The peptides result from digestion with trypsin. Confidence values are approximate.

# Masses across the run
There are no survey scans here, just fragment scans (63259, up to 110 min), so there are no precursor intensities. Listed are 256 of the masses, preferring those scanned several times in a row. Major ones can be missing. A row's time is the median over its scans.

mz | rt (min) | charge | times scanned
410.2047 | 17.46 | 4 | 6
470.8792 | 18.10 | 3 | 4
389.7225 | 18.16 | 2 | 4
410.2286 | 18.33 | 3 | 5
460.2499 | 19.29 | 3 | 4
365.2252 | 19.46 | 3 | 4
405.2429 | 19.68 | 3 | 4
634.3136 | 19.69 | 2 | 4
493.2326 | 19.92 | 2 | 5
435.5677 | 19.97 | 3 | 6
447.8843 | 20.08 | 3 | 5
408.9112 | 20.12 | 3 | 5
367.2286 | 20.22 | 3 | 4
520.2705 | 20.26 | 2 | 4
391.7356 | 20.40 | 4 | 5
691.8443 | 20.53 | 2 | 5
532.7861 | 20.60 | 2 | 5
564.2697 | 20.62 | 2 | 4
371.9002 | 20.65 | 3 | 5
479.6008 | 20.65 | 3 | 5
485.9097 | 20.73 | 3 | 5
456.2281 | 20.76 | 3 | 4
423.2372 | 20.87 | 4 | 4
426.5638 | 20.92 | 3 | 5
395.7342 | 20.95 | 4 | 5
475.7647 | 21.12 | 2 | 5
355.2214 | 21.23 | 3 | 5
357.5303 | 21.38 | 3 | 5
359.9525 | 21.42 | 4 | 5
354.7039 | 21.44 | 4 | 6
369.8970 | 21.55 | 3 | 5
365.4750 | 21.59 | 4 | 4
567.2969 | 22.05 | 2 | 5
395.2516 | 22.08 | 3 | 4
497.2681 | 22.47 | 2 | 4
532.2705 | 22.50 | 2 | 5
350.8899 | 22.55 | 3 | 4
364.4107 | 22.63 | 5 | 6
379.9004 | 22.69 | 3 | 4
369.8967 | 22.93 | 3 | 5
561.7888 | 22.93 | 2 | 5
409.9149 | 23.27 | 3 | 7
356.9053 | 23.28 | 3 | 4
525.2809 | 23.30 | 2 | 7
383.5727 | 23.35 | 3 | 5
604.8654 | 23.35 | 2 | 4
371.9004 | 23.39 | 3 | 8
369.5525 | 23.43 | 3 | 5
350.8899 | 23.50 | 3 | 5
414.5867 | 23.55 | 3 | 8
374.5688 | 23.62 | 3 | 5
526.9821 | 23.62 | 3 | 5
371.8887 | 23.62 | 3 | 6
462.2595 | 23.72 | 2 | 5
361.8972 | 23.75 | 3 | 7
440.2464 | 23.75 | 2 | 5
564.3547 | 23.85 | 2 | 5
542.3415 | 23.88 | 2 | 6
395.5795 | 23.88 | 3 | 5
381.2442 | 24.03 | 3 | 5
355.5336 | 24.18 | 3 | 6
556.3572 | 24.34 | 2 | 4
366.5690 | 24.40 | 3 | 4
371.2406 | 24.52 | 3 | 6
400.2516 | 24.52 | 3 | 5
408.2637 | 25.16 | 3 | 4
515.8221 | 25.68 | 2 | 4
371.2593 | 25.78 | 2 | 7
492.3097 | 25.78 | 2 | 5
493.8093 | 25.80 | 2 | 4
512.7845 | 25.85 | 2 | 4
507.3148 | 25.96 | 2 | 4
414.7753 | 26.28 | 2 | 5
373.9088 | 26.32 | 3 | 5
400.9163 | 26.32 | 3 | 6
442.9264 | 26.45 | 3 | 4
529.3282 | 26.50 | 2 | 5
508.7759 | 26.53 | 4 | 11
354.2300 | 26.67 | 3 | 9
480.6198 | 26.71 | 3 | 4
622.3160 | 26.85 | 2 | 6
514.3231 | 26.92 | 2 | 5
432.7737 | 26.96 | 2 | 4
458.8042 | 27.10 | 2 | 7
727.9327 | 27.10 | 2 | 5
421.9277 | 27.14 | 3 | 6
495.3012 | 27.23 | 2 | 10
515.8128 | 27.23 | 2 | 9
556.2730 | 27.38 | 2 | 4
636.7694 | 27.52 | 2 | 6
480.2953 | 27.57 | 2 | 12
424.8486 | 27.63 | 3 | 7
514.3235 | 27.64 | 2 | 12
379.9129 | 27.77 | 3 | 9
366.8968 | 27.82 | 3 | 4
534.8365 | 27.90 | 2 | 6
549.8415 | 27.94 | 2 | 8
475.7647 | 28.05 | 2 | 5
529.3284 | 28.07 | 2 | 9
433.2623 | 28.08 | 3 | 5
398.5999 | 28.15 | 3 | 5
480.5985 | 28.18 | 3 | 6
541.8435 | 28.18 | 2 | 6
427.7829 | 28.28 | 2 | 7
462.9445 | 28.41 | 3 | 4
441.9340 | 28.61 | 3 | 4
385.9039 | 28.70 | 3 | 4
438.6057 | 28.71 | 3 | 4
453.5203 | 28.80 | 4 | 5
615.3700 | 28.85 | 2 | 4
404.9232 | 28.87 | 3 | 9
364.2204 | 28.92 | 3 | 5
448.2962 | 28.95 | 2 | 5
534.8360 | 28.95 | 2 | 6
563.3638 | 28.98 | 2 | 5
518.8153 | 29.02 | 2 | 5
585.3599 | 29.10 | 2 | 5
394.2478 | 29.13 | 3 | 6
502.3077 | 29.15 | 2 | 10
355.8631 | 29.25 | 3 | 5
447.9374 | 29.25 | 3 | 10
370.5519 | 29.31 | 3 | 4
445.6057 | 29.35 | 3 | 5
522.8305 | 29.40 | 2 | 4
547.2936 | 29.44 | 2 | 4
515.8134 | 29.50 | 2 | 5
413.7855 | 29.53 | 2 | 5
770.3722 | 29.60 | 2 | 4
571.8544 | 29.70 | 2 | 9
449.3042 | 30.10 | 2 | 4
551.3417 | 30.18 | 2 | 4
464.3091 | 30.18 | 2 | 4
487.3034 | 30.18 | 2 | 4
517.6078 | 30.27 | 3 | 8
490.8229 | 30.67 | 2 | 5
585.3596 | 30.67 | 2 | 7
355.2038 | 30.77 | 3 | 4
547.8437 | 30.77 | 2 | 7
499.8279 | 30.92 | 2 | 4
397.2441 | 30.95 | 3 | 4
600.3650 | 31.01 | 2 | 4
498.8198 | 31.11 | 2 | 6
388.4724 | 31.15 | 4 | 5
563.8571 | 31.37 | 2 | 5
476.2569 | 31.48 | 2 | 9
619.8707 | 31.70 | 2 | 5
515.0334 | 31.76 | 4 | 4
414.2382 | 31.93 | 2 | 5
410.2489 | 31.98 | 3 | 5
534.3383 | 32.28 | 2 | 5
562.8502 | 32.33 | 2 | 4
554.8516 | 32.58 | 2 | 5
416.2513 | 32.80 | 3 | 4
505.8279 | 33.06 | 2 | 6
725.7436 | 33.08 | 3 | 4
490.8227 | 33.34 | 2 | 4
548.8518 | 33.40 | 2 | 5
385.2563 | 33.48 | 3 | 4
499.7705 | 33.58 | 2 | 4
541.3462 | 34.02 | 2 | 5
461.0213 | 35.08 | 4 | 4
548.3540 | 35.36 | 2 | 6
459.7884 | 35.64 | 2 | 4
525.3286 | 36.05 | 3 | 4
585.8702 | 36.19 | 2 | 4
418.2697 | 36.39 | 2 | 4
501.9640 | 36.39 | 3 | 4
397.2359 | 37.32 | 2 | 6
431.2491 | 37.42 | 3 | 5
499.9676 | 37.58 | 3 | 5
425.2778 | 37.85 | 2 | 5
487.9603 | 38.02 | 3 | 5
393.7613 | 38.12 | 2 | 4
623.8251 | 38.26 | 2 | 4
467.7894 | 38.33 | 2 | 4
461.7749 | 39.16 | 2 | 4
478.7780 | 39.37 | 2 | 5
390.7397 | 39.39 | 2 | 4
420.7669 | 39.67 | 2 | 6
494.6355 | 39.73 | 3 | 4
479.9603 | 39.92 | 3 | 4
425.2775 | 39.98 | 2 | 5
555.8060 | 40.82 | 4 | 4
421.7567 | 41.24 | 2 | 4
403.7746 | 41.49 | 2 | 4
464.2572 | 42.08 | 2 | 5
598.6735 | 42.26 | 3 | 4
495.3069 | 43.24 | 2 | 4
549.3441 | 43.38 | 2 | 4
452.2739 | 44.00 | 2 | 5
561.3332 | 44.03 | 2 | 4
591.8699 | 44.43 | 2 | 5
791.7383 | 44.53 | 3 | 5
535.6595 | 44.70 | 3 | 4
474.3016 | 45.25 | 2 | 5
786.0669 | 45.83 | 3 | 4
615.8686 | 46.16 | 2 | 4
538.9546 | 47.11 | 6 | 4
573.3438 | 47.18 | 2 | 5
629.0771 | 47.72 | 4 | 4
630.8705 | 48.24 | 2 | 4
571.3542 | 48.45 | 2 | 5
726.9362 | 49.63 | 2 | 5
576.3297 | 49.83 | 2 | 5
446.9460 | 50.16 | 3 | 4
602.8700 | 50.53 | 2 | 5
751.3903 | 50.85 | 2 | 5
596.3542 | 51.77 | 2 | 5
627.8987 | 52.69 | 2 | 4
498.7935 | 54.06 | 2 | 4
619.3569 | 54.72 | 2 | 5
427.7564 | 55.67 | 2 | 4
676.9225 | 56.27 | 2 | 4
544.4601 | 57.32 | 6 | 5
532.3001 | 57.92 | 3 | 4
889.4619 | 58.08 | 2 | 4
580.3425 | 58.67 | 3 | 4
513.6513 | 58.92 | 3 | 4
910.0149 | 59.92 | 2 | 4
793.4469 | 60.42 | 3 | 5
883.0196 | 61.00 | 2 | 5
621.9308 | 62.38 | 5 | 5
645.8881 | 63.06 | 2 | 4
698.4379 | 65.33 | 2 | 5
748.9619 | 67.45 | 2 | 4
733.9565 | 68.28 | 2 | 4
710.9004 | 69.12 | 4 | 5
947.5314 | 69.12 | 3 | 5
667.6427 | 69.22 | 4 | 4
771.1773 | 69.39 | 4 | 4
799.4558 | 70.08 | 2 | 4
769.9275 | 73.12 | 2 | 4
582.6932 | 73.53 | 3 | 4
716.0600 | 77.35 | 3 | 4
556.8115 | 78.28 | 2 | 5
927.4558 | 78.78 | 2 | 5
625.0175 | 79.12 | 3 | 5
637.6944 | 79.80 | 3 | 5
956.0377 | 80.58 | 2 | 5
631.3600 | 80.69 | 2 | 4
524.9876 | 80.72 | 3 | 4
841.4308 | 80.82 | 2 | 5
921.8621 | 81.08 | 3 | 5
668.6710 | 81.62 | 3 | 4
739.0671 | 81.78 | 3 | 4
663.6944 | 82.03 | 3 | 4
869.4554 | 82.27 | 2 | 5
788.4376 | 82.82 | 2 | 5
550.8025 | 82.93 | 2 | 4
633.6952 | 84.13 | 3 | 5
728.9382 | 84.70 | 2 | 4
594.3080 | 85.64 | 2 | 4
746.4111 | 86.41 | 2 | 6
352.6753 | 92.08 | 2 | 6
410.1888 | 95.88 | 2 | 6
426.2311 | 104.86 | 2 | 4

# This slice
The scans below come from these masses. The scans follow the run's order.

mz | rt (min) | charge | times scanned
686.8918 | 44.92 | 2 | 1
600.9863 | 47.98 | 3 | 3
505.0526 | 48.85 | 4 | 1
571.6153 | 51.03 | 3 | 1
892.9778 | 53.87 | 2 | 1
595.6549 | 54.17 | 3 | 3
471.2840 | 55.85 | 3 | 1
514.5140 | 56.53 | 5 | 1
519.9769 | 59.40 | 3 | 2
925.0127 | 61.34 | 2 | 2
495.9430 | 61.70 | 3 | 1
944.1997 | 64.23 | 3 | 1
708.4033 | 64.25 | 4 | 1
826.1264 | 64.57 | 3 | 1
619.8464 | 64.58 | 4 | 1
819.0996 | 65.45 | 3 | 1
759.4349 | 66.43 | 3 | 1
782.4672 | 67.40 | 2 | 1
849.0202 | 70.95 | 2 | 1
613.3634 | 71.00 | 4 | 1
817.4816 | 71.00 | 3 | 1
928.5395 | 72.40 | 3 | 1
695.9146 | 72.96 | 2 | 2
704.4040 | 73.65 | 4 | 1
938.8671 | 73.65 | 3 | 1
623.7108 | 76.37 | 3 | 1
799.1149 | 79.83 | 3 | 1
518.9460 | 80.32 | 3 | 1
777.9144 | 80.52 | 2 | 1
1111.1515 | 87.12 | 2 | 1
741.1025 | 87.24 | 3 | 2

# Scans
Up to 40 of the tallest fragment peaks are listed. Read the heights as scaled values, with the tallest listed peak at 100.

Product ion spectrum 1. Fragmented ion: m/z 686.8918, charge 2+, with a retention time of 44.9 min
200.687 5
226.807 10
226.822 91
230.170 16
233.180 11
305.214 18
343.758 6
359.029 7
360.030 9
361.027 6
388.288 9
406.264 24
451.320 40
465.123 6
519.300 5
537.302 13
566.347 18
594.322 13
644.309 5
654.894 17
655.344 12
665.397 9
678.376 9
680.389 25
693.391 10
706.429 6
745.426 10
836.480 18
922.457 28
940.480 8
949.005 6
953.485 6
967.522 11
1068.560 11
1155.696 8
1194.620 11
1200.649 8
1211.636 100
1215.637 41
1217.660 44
Candidate peptides:
* [+304.2071]-TMGVNDK[+304.2071] (confident)
Peak identities: y(1) (451.320), y(2) (566.347), y(3) (680.389), y(5) (836.480), y(6) (967.522), b(1) (406.264), b(2) (537.302), b(3) (594.322), b(4) (693.391), b(6) (922.457), a(4) (665.397), precursor-NH3++ (678.376), cleaved tag (305.214)

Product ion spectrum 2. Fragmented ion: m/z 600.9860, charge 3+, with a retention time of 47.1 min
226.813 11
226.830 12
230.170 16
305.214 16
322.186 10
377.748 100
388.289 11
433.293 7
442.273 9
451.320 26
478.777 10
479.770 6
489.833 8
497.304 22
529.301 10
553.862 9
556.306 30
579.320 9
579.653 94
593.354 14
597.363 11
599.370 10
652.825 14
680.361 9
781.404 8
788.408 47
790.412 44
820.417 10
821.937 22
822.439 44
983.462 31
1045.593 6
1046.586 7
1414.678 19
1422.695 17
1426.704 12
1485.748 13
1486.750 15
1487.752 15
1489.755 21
Candidate peptides:
* [+304.2071]-M[+15.9949]YETSDFRK[+304.2071] (confident)
Peak identities: y(1) (451.320), y(3)++ (377.748), y(5)++ (478.777), y(6)++ (529.301), b(3)-CH4SO (680.361), b(4)-CH4SO (781.404), b(6)-CH4SO (983.462), precursor-CH4SO+++ (579.653), cleaved tag (305.214)

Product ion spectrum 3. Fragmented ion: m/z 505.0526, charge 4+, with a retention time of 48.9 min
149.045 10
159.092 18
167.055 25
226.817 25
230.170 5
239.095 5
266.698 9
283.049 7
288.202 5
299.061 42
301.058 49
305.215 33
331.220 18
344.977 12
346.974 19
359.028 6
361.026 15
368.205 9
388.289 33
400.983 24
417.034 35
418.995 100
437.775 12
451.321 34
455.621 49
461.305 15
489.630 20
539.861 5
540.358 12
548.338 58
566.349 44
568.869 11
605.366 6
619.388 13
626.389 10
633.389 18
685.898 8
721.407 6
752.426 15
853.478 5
Candidate peptides:
* DK[+304.2071]VK[+304.2071]GEWDK[+304.2071] (confident)
Peak identities: y(1) (451.321), y(2) (566.349), y(3) (752.426), y(6)++ (685.898), b(2) (548.338), b(4)++ (540.358), b(5)++ (568.869), b(6)++ (633.389), y(3)-NH3++ (368.205), imm W (159.092), cleaved tag (305.215)

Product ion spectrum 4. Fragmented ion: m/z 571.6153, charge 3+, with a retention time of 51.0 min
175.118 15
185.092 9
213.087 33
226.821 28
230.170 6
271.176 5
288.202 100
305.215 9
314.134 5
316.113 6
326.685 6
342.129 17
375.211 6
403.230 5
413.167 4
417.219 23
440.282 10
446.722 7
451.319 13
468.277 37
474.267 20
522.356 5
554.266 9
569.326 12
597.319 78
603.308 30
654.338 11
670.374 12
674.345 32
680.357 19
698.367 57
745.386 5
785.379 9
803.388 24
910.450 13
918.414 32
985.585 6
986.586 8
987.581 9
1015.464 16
Candidate peptides:
* [+304.2071]-YETPDEAEADIR (confident)
Peak identities: y(1) (175.118), y(2) (288.202), y(3) (403.230), y(4) (474.267), y(5) (603.308), y(6) (674.345), y(7) (803.388), y(8) (918.414), y(9) (1015.464), b(1) (468.277), b(2) (597.319), b(3) (698.367), b(5) (910.450), y(2)-NH3 (271.176), y(7)-H2O (785.379), b(3)-H2O (680.357), a(1) (440.282), a(2) (569.326), a(3) (670.374), int(PD-CO) (185.092), int(PD) (213.087), int(TPD) (314.134), int(DEA) (316.113), int(PDE) (342.129), int(PDEA) (413.167), cleaved tag (305.215)

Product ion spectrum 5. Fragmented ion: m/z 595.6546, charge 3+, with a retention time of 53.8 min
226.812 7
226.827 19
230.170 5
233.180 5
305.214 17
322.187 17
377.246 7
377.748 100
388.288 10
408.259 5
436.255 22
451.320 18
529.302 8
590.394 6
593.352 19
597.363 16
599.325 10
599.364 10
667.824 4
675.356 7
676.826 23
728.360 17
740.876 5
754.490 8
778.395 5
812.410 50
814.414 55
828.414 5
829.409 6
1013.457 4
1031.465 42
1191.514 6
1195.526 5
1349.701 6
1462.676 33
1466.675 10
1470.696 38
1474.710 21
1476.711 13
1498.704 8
Relative to scan 2, the neutral mass is about 15.99 Da lighter. The peaks in common include that scan's y(1), y(3)++ and y(6)++.
Candidate peptides:
* [+304.2071]-MYETSDFRK[+304.2071] (confident)
Peak identities: y(1) (451.320), y(3) (754.490), y(3)++ (377.748), y(6)++ (529.302), y(8) (1349.701), y(8)++ (675.356), b(1) (436.255), b(3) (728.360), b(4) (829.409), b(6) (1031.465), b(8)++ (667.824), y(2)-NH3 (590.394), b(6)-H2O (1013.457), a(1) (408.259), cleaved tag (305.214)

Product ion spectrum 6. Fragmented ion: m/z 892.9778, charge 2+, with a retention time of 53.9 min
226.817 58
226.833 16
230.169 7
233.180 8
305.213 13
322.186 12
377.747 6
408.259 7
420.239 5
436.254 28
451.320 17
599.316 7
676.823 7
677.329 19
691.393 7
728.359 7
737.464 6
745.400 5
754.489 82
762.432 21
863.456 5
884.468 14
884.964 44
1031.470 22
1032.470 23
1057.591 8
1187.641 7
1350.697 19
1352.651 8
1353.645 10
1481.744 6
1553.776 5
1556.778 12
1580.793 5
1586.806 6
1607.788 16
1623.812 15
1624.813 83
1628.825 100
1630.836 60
The same neutral mass as scan 5, at another charge and at about the same time. Recurring here: that scan's b(1), b(3), b(6), y(1) and y(3).
Candidate peptides:
* [+304.2071]-MYETSDFRK[+304.2071] (confident)
Peak identities: y(1) (451.320), y(3) (754.489), y(6) (1057.591), b(1) (436.254), b(2) (599.316), b(3) (728.359), b(6) (1031.470), y(3)-NH3 (737.464), a(1) (408.259), precursor-NH3++ (884.468), cleaved tag (305.213), b(6) iso1 (1032.470)

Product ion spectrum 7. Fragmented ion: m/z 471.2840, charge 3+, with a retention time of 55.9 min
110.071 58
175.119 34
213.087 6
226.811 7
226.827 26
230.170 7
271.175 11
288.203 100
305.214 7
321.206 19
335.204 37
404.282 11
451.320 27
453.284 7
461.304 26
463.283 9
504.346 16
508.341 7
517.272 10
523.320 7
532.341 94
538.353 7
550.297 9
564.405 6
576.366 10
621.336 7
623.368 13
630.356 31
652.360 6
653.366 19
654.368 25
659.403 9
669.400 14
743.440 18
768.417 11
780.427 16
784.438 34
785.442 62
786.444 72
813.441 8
Candidate peptides:
* [+304.2071]-VGAHIINDIR (confident)
Peak identities: y(1) (175.119), y(2) (288.203), y(4) (517.272), y(5) (630.356), y(6) (743.440), b(1) (404.282), b(2) (461.304), b(3) (532.341), b(4) (669.400), b(4)++ (335.204), y(2)-NH3 (271.175), a(3) (504.346), imm H (110.071), cleaved tag (305.214)

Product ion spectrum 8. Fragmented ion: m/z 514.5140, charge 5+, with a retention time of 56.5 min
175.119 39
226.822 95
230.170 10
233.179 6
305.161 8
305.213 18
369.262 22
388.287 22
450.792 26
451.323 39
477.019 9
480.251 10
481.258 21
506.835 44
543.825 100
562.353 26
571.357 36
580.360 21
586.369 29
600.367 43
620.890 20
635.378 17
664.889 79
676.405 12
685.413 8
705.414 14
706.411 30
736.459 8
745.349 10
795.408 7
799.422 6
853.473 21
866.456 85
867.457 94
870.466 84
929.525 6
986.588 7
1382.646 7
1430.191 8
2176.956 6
Candidate peptides:
* [+304.2071]-K[+304.2071]YEGLEVEK[+304.2071]EK[+304.2071] (confident)
Peak identities: y(1) (451.323), y(2) (580.360), y(3)++ (506.835), y(4)++ (571.357), y(5)++ (620.890), y(6)++ (685.413), b(1)++ (369.262), b(2)++ (450.792), b(4)++ (543.825), b(5)++ (600.367), b(6)++ (664.889), y(2)-H2O (562.353), y(6)-H2O++ (676.405), b(7)-H2O++ (705.414), b(9)-NH3++ (986.588), cleaved tag (305.213)

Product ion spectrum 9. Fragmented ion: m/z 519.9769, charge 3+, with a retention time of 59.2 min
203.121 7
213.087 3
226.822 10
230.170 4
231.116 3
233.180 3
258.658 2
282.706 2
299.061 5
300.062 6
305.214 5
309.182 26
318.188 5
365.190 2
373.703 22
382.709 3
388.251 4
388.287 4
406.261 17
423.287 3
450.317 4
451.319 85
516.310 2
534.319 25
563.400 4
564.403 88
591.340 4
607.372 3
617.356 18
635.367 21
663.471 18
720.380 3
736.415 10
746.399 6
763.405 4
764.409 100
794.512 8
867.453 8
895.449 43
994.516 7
Candidate peptides:
* [+304.2071]-TQTEMVLK[+304.2071] (confident)
Peak identities: y(1) (451.319), y(2) (564.403), y(2)++ (282.706), y(3) (663.471), y(4) (794.512), b(1) (406.261), b(2) (534.319), b(3) (635.367), b(4) (764.409), b(5) (895.449), b(6) (994.516), b(2)-H2O (516.310), b(3)-H2O (617.356), b(4)-H2O (746.399), a(3) (607.372), a(4) (736.415), a(5) (867.453), int(MV-CO) (203.121), int(MV) (231.116), cleaved tag (305.214)

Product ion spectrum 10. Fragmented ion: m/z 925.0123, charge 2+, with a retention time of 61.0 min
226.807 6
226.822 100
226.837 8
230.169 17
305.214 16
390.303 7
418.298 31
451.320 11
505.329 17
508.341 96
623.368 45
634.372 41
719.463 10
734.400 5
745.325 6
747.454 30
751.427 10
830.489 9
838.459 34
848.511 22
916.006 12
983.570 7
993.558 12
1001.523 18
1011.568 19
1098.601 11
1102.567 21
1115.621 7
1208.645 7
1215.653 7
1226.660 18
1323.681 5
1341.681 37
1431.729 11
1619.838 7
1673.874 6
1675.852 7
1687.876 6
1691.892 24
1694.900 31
Candidate peptides:
* [+304.2071]-LSEITYSQN[+0.9840]GK[+304.2071] (confident)
Peak identities: y(1) (451.320), y(2) (508.341), y(3) (623.368), y(4) (751.427), y(5) (838.459), y(6) (1001.523), y(7) (1102.567), y(8) (1215.653), y(10) (1431.729), b(1) (418.298), b(2) (505.329), b(3) (634.372), b(4) (747.454), b(5) (848.511), b(6) (1011.568), b(7) (1098.601), b(8) (1226.660), b(9) (1341.681), y(4)-NH3 (734.400), b(5)-H2O (830.489), b(6)-H2O (993.558), b(8)-H2O (1208.645), b(9)-H2O (1323.681), a(1) (390.303), a(4) (719.463), a(6) (983.570), precursor-H2O++ (916.006), cleaved tag (305.214)

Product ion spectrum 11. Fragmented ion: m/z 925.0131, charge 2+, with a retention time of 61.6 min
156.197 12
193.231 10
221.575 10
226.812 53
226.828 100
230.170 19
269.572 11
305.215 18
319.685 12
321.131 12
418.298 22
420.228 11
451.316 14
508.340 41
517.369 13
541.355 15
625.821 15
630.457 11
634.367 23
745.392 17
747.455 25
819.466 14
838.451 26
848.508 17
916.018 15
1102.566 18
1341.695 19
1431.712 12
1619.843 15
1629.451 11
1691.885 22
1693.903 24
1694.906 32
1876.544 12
Same precursor as scan 10. Recurring here: that scan's b(4), b(5), b(9), y(1), y(2), y(5), y(7) and y(10).
Candidate peptides:
* [+304.2071]-LSEITYSQN[+0.9840]GK[+304.2071] (confident)
Peak identities: y(1) (451.316), y(2) (508.340), y(5) (838.451), y(7) (1102.566), y(10) (1431.712), b(1) (418.298), b(3) (634.367), b(4) (747.455), b(5) (848.508), b(9) (1341.695), precursor-H2O++ (916.018), cleaved tag (305.215)

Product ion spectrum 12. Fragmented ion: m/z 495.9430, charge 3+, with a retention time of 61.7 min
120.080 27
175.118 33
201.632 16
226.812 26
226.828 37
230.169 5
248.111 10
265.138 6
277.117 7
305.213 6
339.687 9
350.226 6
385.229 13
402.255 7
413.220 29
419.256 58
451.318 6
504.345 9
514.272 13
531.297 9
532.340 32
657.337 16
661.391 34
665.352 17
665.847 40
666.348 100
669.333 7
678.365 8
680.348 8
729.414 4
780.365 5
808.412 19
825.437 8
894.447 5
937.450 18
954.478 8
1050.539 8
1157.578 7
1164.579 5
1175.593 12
Candidate peptides:
* [+304.2071]-NIEFFEARR (confident)
Peak identities: y(1) (175.118), y(3) (402.255), y(3)++ (201.632), y(4) (531.297), y(5) (678.365), y(5)++ (339.687), y(6) (825.437), y(6)++ (413.220), y(7) (954.478), b(1) (419.256), b(2) (532.340), y(3)-NH3 (385.229), y(4)-NH3 (514.272), y(6)-NH3 (808.412), y(7)-NH3 (937.450), y(8)-NH3 (1050.539), a(2) (504.345), int(EF) (277.117), imm F (120.080), cleaved tag (305.213)

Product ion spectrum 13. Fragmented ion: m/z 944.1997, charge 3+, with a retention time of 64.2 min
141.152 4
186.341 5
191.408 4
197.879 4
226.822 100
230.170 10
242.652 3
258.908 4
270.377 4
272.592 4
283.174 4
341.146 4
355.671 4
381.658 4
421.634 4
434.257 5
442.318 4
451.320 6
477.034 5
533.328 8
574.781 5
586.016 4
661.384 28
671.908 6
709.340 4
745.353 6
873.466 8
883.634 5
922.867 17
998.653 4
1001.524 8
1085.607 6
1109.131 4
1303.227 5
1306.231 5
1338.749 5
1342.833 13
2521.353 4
Candidate peptides:
* [+304.2071]-EVQPDQM[+15.9949]INISGSLDK[+304.2071]K[+304.2071] (confident)
Peak identities: y(1) (451.320), y(2) (883.634), y(2)++ (442.318), y(3) (998.653), y(7) (1342.833), y(7)++ (671.908), y(14)++ (1085.607), b(1) (434.257), b(2) (533.328), b(3) (661.384), b(5) (873.466), b(6) (1001.524), precursor-CH4SO+++ (922.867), int(QPD) (341.146)

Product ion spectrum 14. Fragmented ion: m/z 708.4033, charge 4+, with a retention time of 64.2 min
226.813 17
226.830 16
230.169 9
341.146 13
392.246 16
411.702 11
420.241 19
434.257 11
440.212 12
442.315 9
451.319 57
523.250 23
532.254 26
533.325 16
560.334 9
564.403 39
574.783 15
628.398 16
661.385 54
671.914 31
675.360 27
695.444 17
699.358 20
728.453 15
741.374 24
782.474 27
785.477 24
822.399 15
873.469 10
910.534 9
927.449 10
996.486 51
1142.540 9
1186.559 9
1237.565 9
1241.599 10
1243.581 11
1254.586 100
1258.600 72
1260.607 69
Same neutral mass as scan 13, in a different charge state and at about the same time. Recurring here: that scan's b(1), b(2), b(3), b(5), y(1), y(2)++ and y(7)++.
Candidate peptides:
* [+304.2071]-EVQPDQM[+15.9949]INISGSLDK[+304.2071]K[+304.2071] (confident)
Peak identities: y(1) (451.319), y(2)++ (442.315), y(6)++ (628.398), y(7)++ (671.914), y(8)++ (728.453), y(9)++ (785.477), b(1) (434.257), b(2) (533.325), b(3) (661.385), b(5) (873.469), int(QPD) (341.146), int(VQPD) (440.212)
Probable second peptide in the scan: [+304.2071]-SPADM[+15.9949]GTTMQSMLK[+304.2071], charge 3, m/z 708.03; its peaks: b(3) (560.334), y(2) (564.403), b(4) (675.360), y(3) (695.444), y(4) (782.474), b(5) (822.399), y(5) (910.534)

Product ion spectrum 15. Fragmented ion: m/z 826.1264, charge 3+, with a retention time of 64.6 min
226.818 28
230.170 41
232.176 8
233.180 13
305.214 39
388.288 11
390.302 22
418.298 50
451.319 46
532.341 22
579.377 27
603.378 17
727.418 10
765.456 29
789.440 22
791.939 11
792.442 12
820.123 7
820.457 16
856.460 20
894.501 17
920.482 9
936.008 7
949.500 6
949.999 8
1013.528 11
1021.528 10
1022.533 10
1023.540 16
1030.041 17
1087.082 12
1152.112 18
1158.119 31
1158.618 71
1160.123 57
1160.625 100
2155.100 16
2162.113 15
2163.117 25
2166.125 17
Candidate peptides:
* [+304.2071]-INAGEMTK[+304.2071]EEWQK[+304.2071] (confident)
Peak identities: y(1) (451.319), y(2) (579.377), y(3) (765.456), y(4) (894.501), y(5) (1023.540), y(12)++ (1030.041), b(1) (418.298), b(2) (532.341), b(3) (603.378), b(5) (789.440), b(6) (920.482), b(7) (1021.528), b(8)++ (727.418), b(9)++ (791.939), b(10)++ (856.460), b(11)++ (949.500), b(12)++ (1013.528), a(1) (390.302), precursor-H2O+++ (820.123), precursor-NH3+++ (820.457), int(TK[+304.2071]EE) (792.442), cleaved tag (305.214), b(11)++ iso1 (949.999), b(7) iso1 (1022.533)

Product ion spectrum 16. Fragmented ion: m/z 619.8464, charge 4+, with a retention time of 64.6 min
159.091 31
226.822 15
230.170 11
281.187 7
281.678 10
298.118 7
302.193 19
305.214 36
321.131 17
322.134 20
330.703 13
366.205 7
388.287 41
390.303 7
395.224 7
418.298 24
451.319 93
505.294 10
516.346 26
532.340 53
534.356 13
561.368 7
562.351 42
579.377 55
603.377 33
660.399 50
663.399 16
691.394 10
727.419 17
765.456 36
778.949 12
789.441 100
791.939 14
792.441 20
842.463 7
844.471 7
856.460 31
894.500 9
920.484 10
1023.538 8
Same neutral mass as scan 15, at another charge and at about the same time. Shared peaks include that scan's b(8)++, b(9)++, b(10)++, y(1), y(2), y(3), y(4) and y(5).
Candidate peptides:
* [+304.2071]-INAGEMTK[+304.2071]EEWQK[+304.2071] (confident)
Peak identities: y(1) (451.319), y(2) (579.377), y(3) (765.456), y(4) (894.500), y(5) (1023.538), y(7)++ (778.949), y(8)++ (844.471), b(1) (418.298), b(2) (532.340), b(3) (603.377), b(4) (660.399), b(5) (789.441), b(6) (920.484), b(8)++ (727.419), b(9)++ (791.939), b(10)++ (856.460), y(2)-H2O (561.368), y(2)-NH3 (562.351), y(2)-NH3++ (281.678), a(1) (390.303), int(TK[+304.2071]-H2O) (516.346), int(TK[+304.2071]) (534.356), int(TK[+304.2071]E) (663.399), int(K[+304.2071]EE) (691.394), int(TK[+304.2071]EE) (792.441), imm W (159.091), cleaved tag (305.214)

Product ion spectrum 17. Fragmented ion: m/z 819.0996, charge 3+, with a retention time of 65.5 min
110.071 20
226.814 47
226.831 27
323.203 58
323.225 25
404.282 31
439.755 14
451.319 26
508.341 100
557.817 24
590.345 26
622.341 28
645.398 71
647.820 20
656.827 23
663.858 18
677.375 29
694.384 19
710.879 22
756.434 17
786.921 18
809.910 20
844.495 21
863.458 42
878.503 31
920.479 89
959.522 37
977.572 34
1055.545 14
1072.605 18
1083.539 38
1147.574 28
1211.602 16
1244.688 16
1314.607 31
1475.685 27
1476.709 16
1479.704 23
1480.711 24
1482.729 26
Candidate peptides:
* [+304.2071]-VADSWGYQTALDAQHGK[+304.2071] (confident)
Peak identities: y(1) (451.319), y(2) (508.341), y(3) (645.398), y(3)++ (323.203), y(5) (844.495), y(6) (959.522), y(7) (1072.605), y(9) (1244.688), b(1) (404.282), b(3) (590.345), b(4) (677.375), b(5) (863.458), b(6) (920.479), b(7) (1083.539), b(8) (1211.602), y(4)-NH3 (756.434), a(7) (1055.545), imm H (110.071)

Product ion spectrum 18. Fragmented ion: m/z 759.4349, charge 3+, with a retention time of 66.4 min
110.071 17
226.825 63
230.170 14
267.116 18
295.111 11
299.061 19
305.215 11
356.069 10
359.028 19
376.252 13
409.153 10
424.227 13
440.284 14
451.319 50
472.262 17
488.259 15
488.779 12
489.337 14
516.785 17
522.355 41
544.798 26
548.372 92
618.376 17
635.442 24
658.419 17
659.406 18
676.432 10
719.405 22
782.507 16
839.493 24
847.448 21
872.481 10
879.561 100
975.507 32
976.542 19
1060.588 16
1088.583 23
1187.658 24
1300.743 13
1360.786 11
Candidate peptides:
* [+304.2071]-ALENDQLVIHYQPK[+304.2071] (confident)
Peak identities: y(1) (451.319), y(2) (548.372), y(3) (676.432), y(4) (839.493), y(5)++ (488.779), b(1) (376.252), b(2) (489.337), b(3) (618.376), b(5) (847.448), b(6) (975.507), b(7) (1088.583), b(8) (1187.658), b(9) (1300.743), b(10)++ (719.405), y(3)-H2O (658.419), y(3)-NH3 (659.406), imm H (110.071), cleaved tag (305.215)

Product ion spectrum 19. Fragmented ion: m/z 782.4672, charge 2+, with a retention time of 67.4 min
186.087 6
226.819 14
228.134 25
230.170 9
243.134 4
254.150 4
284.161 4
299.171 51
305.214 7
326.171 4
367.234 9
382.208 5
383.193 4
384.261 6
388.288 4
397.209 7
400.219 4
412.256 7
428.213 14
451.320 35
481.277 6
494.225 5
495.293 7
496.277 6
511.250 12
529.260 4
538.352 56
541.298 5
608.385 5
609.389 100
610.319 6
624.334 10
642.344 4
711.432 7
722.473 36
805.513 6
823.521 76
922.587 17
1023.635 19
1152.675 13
Candidate peptides:
* INALETVTIASK[+304.2071] (confident)
Peak identities: y(1) (451.320), y(2) (538.352), y(3) (609.389), y(4) (722.473), y(5) (823.521), y(6) (922.587), y(7) (1023.635), y(8) (1152.675), b(2) (228.134), b(3) (299.171), b(4) (412.256), b(5) (541.298), b(6) (642.344), y(5)-H2O (805.513), b(6)-H2O (624.334), a(4) (384.261), int(NA) (186.087), int(LE) (243.134), int(NALE) (428.213), cleaved tag (305.214)

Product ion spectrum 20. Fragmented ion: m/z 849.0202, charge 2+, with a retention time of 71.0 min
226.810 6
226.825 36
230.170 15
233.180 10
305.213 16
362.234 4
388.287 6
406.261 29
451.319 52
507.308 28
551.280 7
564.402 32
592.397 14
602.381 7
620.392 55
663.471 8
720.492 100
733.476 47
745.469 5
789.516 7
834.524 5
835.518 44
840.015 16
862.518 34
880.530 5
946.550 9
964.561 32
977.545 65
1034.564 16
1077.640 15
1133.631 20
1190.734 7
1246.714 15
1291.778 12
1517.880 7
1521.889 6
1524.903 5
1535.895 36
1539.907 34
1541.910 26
Candidate peptides:
* [+304.2071]-TTLIEN[+0.9840]GVLK[+304.2071] (confident)
Peak identities: y(1) (451.319), y(2) (564.402), y(3) (663.471), y(4) (720.492), y(5) (835.518), y(6) (964.561), y(7) (1077.640), y(8) (1190.734), y(9) (1291.778), b(1) (406.261), b(2) (507.308), b(3) (620.392), b(4) (733.476), b(5) (862.518), b(6) (977.545), b(7) (1034.564), b(8) (1133.631), b(9) (1246.714), y(6)-H2O (946.550), b(3)-H2O (602.381), a(3) (592.397), a(5) (834.524), precursor-H2O++ (840.015), cleaved tag (305.213)

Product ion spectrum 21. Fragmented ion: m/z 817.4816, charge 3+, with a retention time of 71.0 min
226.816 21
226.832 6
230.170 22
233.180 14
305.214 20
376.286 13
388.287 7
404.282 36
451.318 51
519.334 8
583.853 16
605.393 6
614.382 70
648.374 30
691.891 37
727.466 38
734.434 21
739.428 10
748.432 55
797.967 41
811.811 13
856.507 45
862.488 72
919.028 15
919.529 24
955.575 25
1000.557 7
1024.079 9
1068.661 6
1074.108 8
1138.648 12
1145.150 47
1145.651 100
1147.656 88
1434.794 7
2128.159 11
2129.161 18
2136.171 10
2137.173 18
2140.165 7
Candidate peptides:
* [+304.2071]-VSNK[+304.2071]EESLVEIYK[+304.2071] (confident)
Peak identities: y(1) (451.318), y(2) (614.382), y(3) (727.466), y(4) (856.507), y(5) (955.575), y(6) (1068.661), y(12)++ (1024.079), b(1) (404.282), b(4)++ (519.334), b(5)++ (583.853), b(6)++ (648.374), b(7)++ (691.891), b(8)++ (748.432), b(9)++ (797.967), b(10)++ (862.488), b(11)++ (919.028), b(12)++ (1000.557), b(8)-H2O++ (739.428), a(1) (376.286), precursor-NH3+++ (811.811), cleaved tag (305.214), b(11)++ iso1 (919.529)

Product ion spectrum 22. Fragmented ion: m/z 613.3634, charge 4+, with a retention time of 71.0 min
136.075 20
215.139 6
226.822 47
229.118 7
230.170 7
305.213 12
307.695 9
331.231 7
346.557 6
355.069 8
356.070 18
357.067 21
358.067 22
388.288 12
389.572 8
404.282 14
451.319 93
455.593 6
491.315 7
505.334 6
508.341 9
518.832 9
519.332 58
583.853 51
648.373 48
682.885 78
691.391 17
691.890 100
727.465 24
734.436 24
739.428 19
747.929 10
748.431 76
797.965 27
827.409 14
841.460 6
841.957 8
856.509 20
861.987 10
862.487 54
The same neutral mass as scan 21, at another charge and at about the same time. The peaks in common include scan 21's b(6)++, b(7)++, b(8)++, b(9)++, b(10)++, y(1), y(3) and y(4).
Candidate peptides:
* [+304.2071]-VSNK[+304.2071]EESLVEIYK[+304.2071] (confident)
Peak identities: y(1) (451.319), y(2)++ (307.695), y(3) (727.465), y(4) (856.509), b(1) (404.282), b(2) (491.315), b(4)++ (519.332), b(5)++ (583.853), b(6)++ (648.373), b(7)++ (691.890), b(8)++ (748.431), b(9)++ (797.965), b(10)++ (862.487), b(7)-H2O++ (682.885), b(8)-H2O++ (739.428), int(VE) (229.118), int(K[+304.2071]EE) (691.391), imm Y (136.075), cleaved tag (305.213)

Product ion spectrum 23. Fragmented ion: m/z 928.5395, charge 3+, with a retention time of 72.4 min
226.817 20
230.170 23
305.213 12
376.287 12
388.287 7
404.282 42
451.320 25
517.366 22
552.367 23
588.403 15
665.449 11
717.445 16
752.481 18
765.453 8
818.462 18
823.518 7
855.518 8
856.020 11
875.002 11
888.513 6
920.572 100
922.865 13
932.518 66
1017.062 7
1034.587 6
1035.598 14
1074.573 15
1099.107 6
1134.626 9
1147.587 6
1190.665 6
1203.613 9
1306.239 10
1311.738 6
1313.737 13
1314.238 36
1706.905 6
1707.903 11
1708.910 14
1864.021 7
Candidate peptides:
* [+304.2071]-VLAEGNADEK[+304.2071]LDPASLTK[+304.2071] (confident)
Peak identities: y(1) (451.320), y(2) (552.367), y(3) (665.449), y(4) (752.481), y(5) (823.518), y(6) (920.572), y(7) (1035.598), y(10)++ (855.518), y(17)++ (1190.665), b(1) (404.282), b(2) (517.366), b(3) (588.403), b(4) (717.445), b(6) (888.513), b(8) (1074.573), b(9) (1203.613), b(10)++ (818.462), b(11)++ (875.002), b(12) (1864.021), b(12)++ (932.518), a(1) (376.287), precursor-NH3+++ (922.865), cleaved tag (305.213), y(10)++ iso1 (856.020)

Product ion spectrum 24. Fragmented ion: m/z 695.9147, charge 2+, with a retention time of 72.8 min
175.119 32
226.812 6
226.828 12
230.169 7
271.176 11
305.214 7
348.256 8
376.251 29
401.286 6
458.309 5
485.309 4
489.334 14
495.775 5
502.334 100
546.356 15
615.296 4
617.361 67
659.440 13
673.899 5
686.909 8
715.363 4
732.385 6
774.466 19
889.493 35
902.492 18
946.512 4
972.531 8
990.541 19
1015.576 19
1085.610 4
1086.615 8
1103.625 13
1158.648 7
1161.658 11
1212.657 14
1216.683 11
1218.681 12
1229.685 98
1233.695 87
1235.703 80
Candidate peptides:
* [+304.2071]-ALGIDDTLIR (confident)
Peak identities: y(1) (175.119), y(3) (401.286), y(4) (502.334), y(5) (617.361), y(6) (732.385), y(8) (902.492), y(9) (1015.576), b(1) (376.251), b(2) (489.334), b(3) (546.356), b(4) (659.440), b(5) (774.466), b(6) (889.493), b(7) (990.541), b(8) (1103.625), y(2)-NH3 (271.176), y(4)-NH3 (485.309), y(6)-NH3 (715.363), b(7)-H2O (972.531), b(8)-H2O (1085.610), a(1) (348.256), precursor-H2O++ (686.909), cleaved tag (305.214)

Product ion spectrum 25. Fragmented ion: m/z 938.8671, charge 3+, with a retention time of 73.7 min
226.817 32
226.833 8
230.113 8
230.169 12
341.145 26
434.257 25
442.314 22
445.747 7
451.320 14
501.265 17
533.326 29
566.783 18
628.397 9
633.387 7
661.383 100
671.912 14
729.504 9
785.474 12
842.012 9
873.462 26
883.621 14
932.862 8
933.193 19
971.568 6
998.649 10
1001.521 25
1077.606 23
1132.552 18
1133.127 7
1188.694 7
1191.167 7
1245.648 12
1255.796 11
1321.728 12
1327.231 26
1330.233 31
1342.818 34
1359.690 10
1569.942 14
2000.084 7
Compared with scan 13, the neutral mass is about 16.00 Da lighter. The peaks in common include scan 13's b(5), b(6), y(1), y(2), y(2)++, y(3), y(7) and y(7)++. Moved by the same mass, divided by the ion's charge: scan 13's y(14)++ to 1077.606.
Candidate peptides:
* [+304.2071]-EVQPDQMINISGSLDK[+304.2071]K[+304.2071] (confident)
Peak identities: y(1) (451.320), y(2) (883.621), y(2)++ (442.314), y(3) (998.649), y(6) (1255.796), y(6)++ (628.397), y(7) (1342.818), y(7)++ (671.912), y(9) (1569.942), y(9)++ (785.474), y(10)++ (842.012), y(12)++ (971.568), y(14)++ (1077.606), y(16)++ (1191.167), b(1) (434.257), b(2) (533.326), b(3) (661.383), b(5) (873.462), b(6) (1001.521), b(7) (1132.552), b(8) (1245.648), b(9) (1359.690), y(15)-NH3++ (1133.127), a(3) (633.387), precursor-H2O+++ (932.862), precursor-NH3+++ (933.193), int(QPD) (341.145)

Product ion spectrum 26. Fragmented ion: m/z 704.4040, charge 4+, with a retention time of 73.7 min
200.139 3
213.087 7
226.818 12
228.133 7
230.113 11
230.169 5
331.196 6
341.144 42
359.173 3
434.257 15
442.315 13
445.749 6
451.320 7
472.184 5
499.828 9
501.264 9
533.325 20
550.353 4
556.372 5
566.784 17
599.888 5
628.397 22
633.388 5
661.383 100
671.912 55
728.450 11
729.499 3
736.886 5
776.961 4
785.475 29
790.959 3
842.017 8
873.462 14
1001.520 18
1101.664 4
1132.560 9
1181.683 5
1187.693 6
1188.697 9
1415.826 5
The same neutral mass as scan 25, at another charge and at about the same time. Shared peaks include scan 25's b(6), b(7), y(1), y(2)++, y(6)++, y(7)++, y(9)++ and y(10)++.
Candidate peptides:
* [+304.2071]-EVQPDQMINISGSLDK[+304.2071]K[+304.2071] (confident)
Peak identities: y(1) (451.320), y(2)++ (442.315), y(3)++ (499.828), y(4)++ (556.372), y(5)++ (599.888), y(6)++ (628.397), y(7)++ (671.912), y(8)++ (728.450), y(9)++ (785.475), y(10)++ (842.017), b(1) (434.257), b(2) (533.325), b(3) (661.383), b(5) (873.462), b(6) (1001.520), b(7) (1132.560), y(9)-NH3++ (776.961), a(3) (633.388), int(VQ-CO) (200.139), int(PD) (213.087), int(VQ) (228.133), int(QPD) (341.144), int(MIN) (359.173), int(PDQM) (472.184)

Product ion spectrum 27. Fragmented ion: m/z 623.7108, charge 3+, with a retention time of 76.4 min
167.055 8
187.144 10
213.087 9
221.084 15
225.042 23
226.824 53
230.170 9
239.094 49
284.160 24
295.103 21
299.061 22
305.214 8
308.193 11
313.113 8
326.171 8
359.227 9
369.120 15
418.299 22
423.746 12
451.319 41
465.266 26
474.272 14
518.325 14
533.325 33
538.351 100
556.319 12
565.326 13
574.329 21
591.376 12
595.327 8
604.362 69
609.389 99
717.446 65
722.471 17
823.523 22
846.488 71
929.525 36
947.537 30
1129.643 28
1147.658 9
Compared with scan 19, this peptide measures about 305.19 Da heavier. The peaks in common include scan 19's y(1), y(2), y(3), y(4) and y(5). Shifted by that mass: scan 19's b(2) to 533.325, b(3) to 604.362, b(4) to 717.446, b(5) to 846.488, b(6) to 947.537.
Candidate peptides:
* [+304.2071]-IN[+0.9840]ALETVTIASK[+304.2071] (confident)
Peak identities: y(1) (451.319), y(2) (538.351), y(3) (609.389), y(4) (722.471), y(5) (823.523), b(1) (418.299), b(2) (533.325), b(3) (604.362), b(4) (717.446), b(5) (846.488), b(6) (947.537), b(8) (1147.658), y(3)-H2O (591.376), b(6)-H2O (929.525), b(8)-H2O (1129.643), cleaved tag (305.214)

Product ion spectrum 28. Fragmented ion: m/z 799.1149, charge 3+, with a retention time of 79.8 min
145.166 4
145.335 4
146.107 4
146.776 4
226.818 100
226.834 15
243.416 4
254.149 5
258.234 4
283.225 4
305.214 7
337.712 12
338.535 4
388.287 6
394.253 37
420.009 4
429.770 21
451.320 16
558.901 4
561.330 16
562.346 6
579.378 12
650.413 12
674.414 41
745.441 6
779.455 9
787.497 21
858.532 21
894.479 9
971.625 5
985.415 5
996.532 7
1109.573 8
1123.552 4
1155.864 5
Candidate peptides:
* [+304.2071]-NAALIALSEVNTDEAQK[+304.2071] (confident)
Peak identities: y(1) (451.320), y(2) (579.378), y(3) (650.413), y(4) (779.455), y(5) (894.479), y(7) (1109.573), b(3) (561.330), b(4) (674.414), b(5) (787.497), b(6) (858.532), b(7) (971.625), y(2)-NH3 (562.346), cleaved tag (305.214)

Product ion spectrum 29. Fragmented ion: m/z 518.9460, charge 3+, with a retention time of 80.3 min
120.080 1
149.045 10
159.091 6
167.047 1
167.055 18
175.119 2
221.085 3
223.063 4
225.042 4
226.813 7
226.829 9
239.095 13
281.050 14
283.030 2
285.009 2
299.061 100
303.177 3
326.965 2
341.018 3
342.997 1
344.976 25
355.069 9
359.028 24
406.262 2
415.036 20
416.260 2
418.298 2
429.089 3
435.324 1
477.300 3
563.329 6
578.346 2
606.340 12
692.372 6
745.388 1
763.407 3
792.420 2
Candidate peptides:
* [+304.2071]-TAEWAEFLQR (confident)
Peak identities: y(1) (175.119), y(2) (303.177), y(3) (416.260), y(4) (563.329), y(5) (692.372), y(6) (763.407), b(1) (406.262), b(2) (477.300), b(3) (606.340), b(4) (792.420), a(3) (578.346), imm F (120.080), imm W (159.091)

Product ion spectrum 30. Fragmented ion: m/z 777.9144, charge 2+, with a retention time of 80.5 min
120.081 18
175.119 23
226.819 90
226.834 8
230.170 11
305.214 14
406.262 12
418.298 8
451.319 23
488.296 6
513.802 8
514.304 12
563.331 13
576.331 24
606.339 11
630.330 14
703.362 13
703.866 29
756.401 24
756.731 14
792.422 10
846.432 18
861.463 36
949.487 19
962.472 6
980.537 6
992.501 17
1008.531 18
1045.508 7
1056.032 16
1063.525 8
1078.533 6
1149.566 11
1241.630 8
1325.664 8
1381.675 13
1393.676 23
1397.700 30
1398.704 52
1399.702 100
Same neutral mass as scan 29, in a different charge state and at about the same time. Recurring here: that scan's b(1), b(3), b(4), y(1) and y(4).
Candidate peptides:
* [+304.2071]-TAEWAEFLQR (confident)
Peak identities: y(1) (175.119), y(4) (563.331), y(7) (949.487), y(8) (1078.533), y(9) (1149.566), b(1) (406.262), b(3) (606.339), b(4) (792.422), b(6) (992.501), imm F (120.081), cleaved tag (305.214)

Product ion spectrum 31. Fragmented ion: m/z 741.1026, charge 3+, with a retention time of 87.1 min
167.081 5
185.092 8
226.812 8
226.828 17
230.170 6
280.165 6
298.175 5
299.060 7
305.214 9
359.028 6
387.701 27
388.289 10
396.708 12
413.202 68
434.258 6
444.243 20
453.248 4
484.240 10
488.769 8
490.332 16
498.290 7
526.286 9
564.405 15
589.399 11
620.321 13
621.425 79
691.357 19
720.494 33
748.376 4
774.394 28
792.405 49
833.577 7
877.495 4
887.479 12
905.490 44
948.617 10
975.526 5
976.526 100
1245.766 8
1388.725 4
Candidate peptides:
* [+304.2071]-EGEATLAPSLDLVGK[+304.2071]I (confident)
Peak identities: y(2) (564.405), y(3) (621.425), y(4) (720.494), y(5) (833.577), y(9) (1245.766), b(1) (434.258), b(3) (620.321), b(4) (691.357), b(5) (792.405), b(6) (905.490), b(7) (976.526), b(11) (1388.725), b(5)-H2O (774.394), b(6)-H2O (887.479), a(6) (877.495), int(PS-H2O) (167.081), int(PS) (185.092), int(PSL-H2O) (280.165), int(PSL) (298.175), int(PSLD) (413.202), int(GK[+304.2071]) (490.332), int(PSLDL) (526.286), int(VGK[+304.2071]) (589.399), cleaved tag (305.214)

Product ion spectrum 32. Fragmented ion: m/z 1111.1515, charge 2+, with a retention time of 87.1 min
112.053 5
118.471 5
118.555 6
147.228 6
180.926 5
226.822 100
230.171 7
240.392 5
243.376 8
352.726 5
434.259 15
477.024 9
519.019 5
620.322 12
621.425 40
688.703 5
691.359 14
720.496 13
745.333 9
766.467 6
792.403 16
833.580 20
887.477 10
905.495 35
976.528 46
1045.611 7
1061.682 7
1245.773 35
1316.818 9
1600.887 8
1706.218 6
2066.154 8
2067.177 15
The same neutral mass as scan 31, in a different charge state and at about the same time. The peaks in common include scan 31's b(4), b(5), b(6), b(7), y(3), y(4), y(5) and y(9).
Candidate peptides:
* [+304.2071]-EGEATLAPSLDLVGK[+304.2071]I (confident)
Peak identities: y(3) (621.425), y(4) (720.496), y(5) (833.580), y(7) (1061.682), y(9) (1245.773), y(10) (1316.818), b(1) (434.259), b(3) (620.322), b(4) (691.359), b(5) (792.403), b(6) (905.495), b(7) (976.528), b(13) (1600.887), b(15)++ (1045.611), b(6)-H2O (887.477)

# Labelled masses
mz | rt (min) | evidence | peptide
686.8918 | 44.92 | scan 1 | [+304.2071]-TMGVNDK[+304.2071]
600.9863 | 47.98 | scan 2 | [+304.2071]-M[+15.9949]YETSDFRK[+304.2071]
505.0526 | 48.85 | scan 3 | DK[+304.2071]VK[+304.2071]GEWDK[+304.2071]
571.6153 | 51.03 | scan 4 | [+304.2071]-YETPDEAEADIR
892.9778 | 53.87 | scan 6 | [+304.2071]-MYETSDFRK[+304.2071]
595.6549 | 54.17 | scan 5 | [+304.2071]-MYETSDFRK[+304.2071]
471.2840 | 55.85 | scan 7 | [+304.2071]-VGAHIINDIR
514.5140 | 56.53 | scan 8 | [+304.2071]-K[+304.2071]YEGLEVEK[+304.2071]EK[+304.2071]
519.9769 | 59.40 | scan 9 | [+304.2071]-TQTEMVLK[+304.2071]
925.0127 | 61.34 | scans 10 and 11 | [+304.2071]-LSEITYSQN[+0.9840]GK[+304.2071]
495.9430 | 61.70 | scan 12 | [+304.2071]-NIEFFEARR
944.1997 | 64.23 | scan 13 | [+304.2071]-EVQPDQM[+15.9949]INISGSLDK[+304.2071]K[+304.2071]
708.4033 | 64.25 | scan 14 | [+304.2071]-EVQPDQM[+15.9949]INISGSLDK[+304.2071]K[+304.2071]
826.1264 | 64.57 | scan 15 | [+304.2071]-INAGEMTK[+304.2071]EEWQK[+304.2071]
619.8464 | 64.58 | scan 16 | [+304.2071]-INAGEMTK[+304.2071]EEWQK[+304.2071]
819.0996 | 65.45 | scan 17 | [+304.2071]-VADSWGYQTALDAQHGK[+304.2071]
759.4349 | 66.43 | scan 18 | [+304.2071]-ALENDQLVIHYQPK[+304.2071]
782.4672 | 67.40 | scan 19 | INALETVTIASK[+304.2071]
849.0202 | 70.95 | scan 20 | [+304.2071]-TTLIEN[+0.9840]GVLK[+304.2071]
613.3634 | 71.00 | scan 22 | [+304.2071]-VSNK[+304.2071]EESLVEIYK[+304.2071]
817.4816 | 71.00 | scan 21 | [+304.2071]-VSNK[+304.2071]EESLVEIYK[+304.2071]
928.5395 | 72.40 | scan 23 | [+304.2071]-VLAEGNADEK[+304.2071]LDPASLTK[+304.2071]
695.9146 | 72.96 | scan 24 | [+304.2071]-ALGIDDTLIR
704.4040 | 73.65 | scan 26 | [+304.2071]-EVQPDQMINISGSLDK[+304.2071]K[+304.2071]
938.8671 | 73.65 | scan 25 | [+304.2071]-EVQPDQMINISGSLDK[+304.2071]K[+304.2071]
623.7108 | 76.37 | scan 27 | [+304.2071]-IN[+0.9840]ALETVTIASK[+304.2071]
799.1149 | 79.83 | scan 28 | [+304.2071]-NAALIALSEVNTDEAQK[+304.2071]
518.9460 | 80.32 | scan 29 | [+304.2071]-TAEWAEFLQR
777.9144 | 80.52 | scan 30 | [+304.2071]-TAEWAEFLQR
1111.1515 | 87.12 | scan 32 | [+304.2071]-EGEATLAPSLDLVGK[+304.2071]I
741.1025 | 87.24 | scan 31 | [+304.2071]-EGEATLAPSLDLVGK[+304.2071]I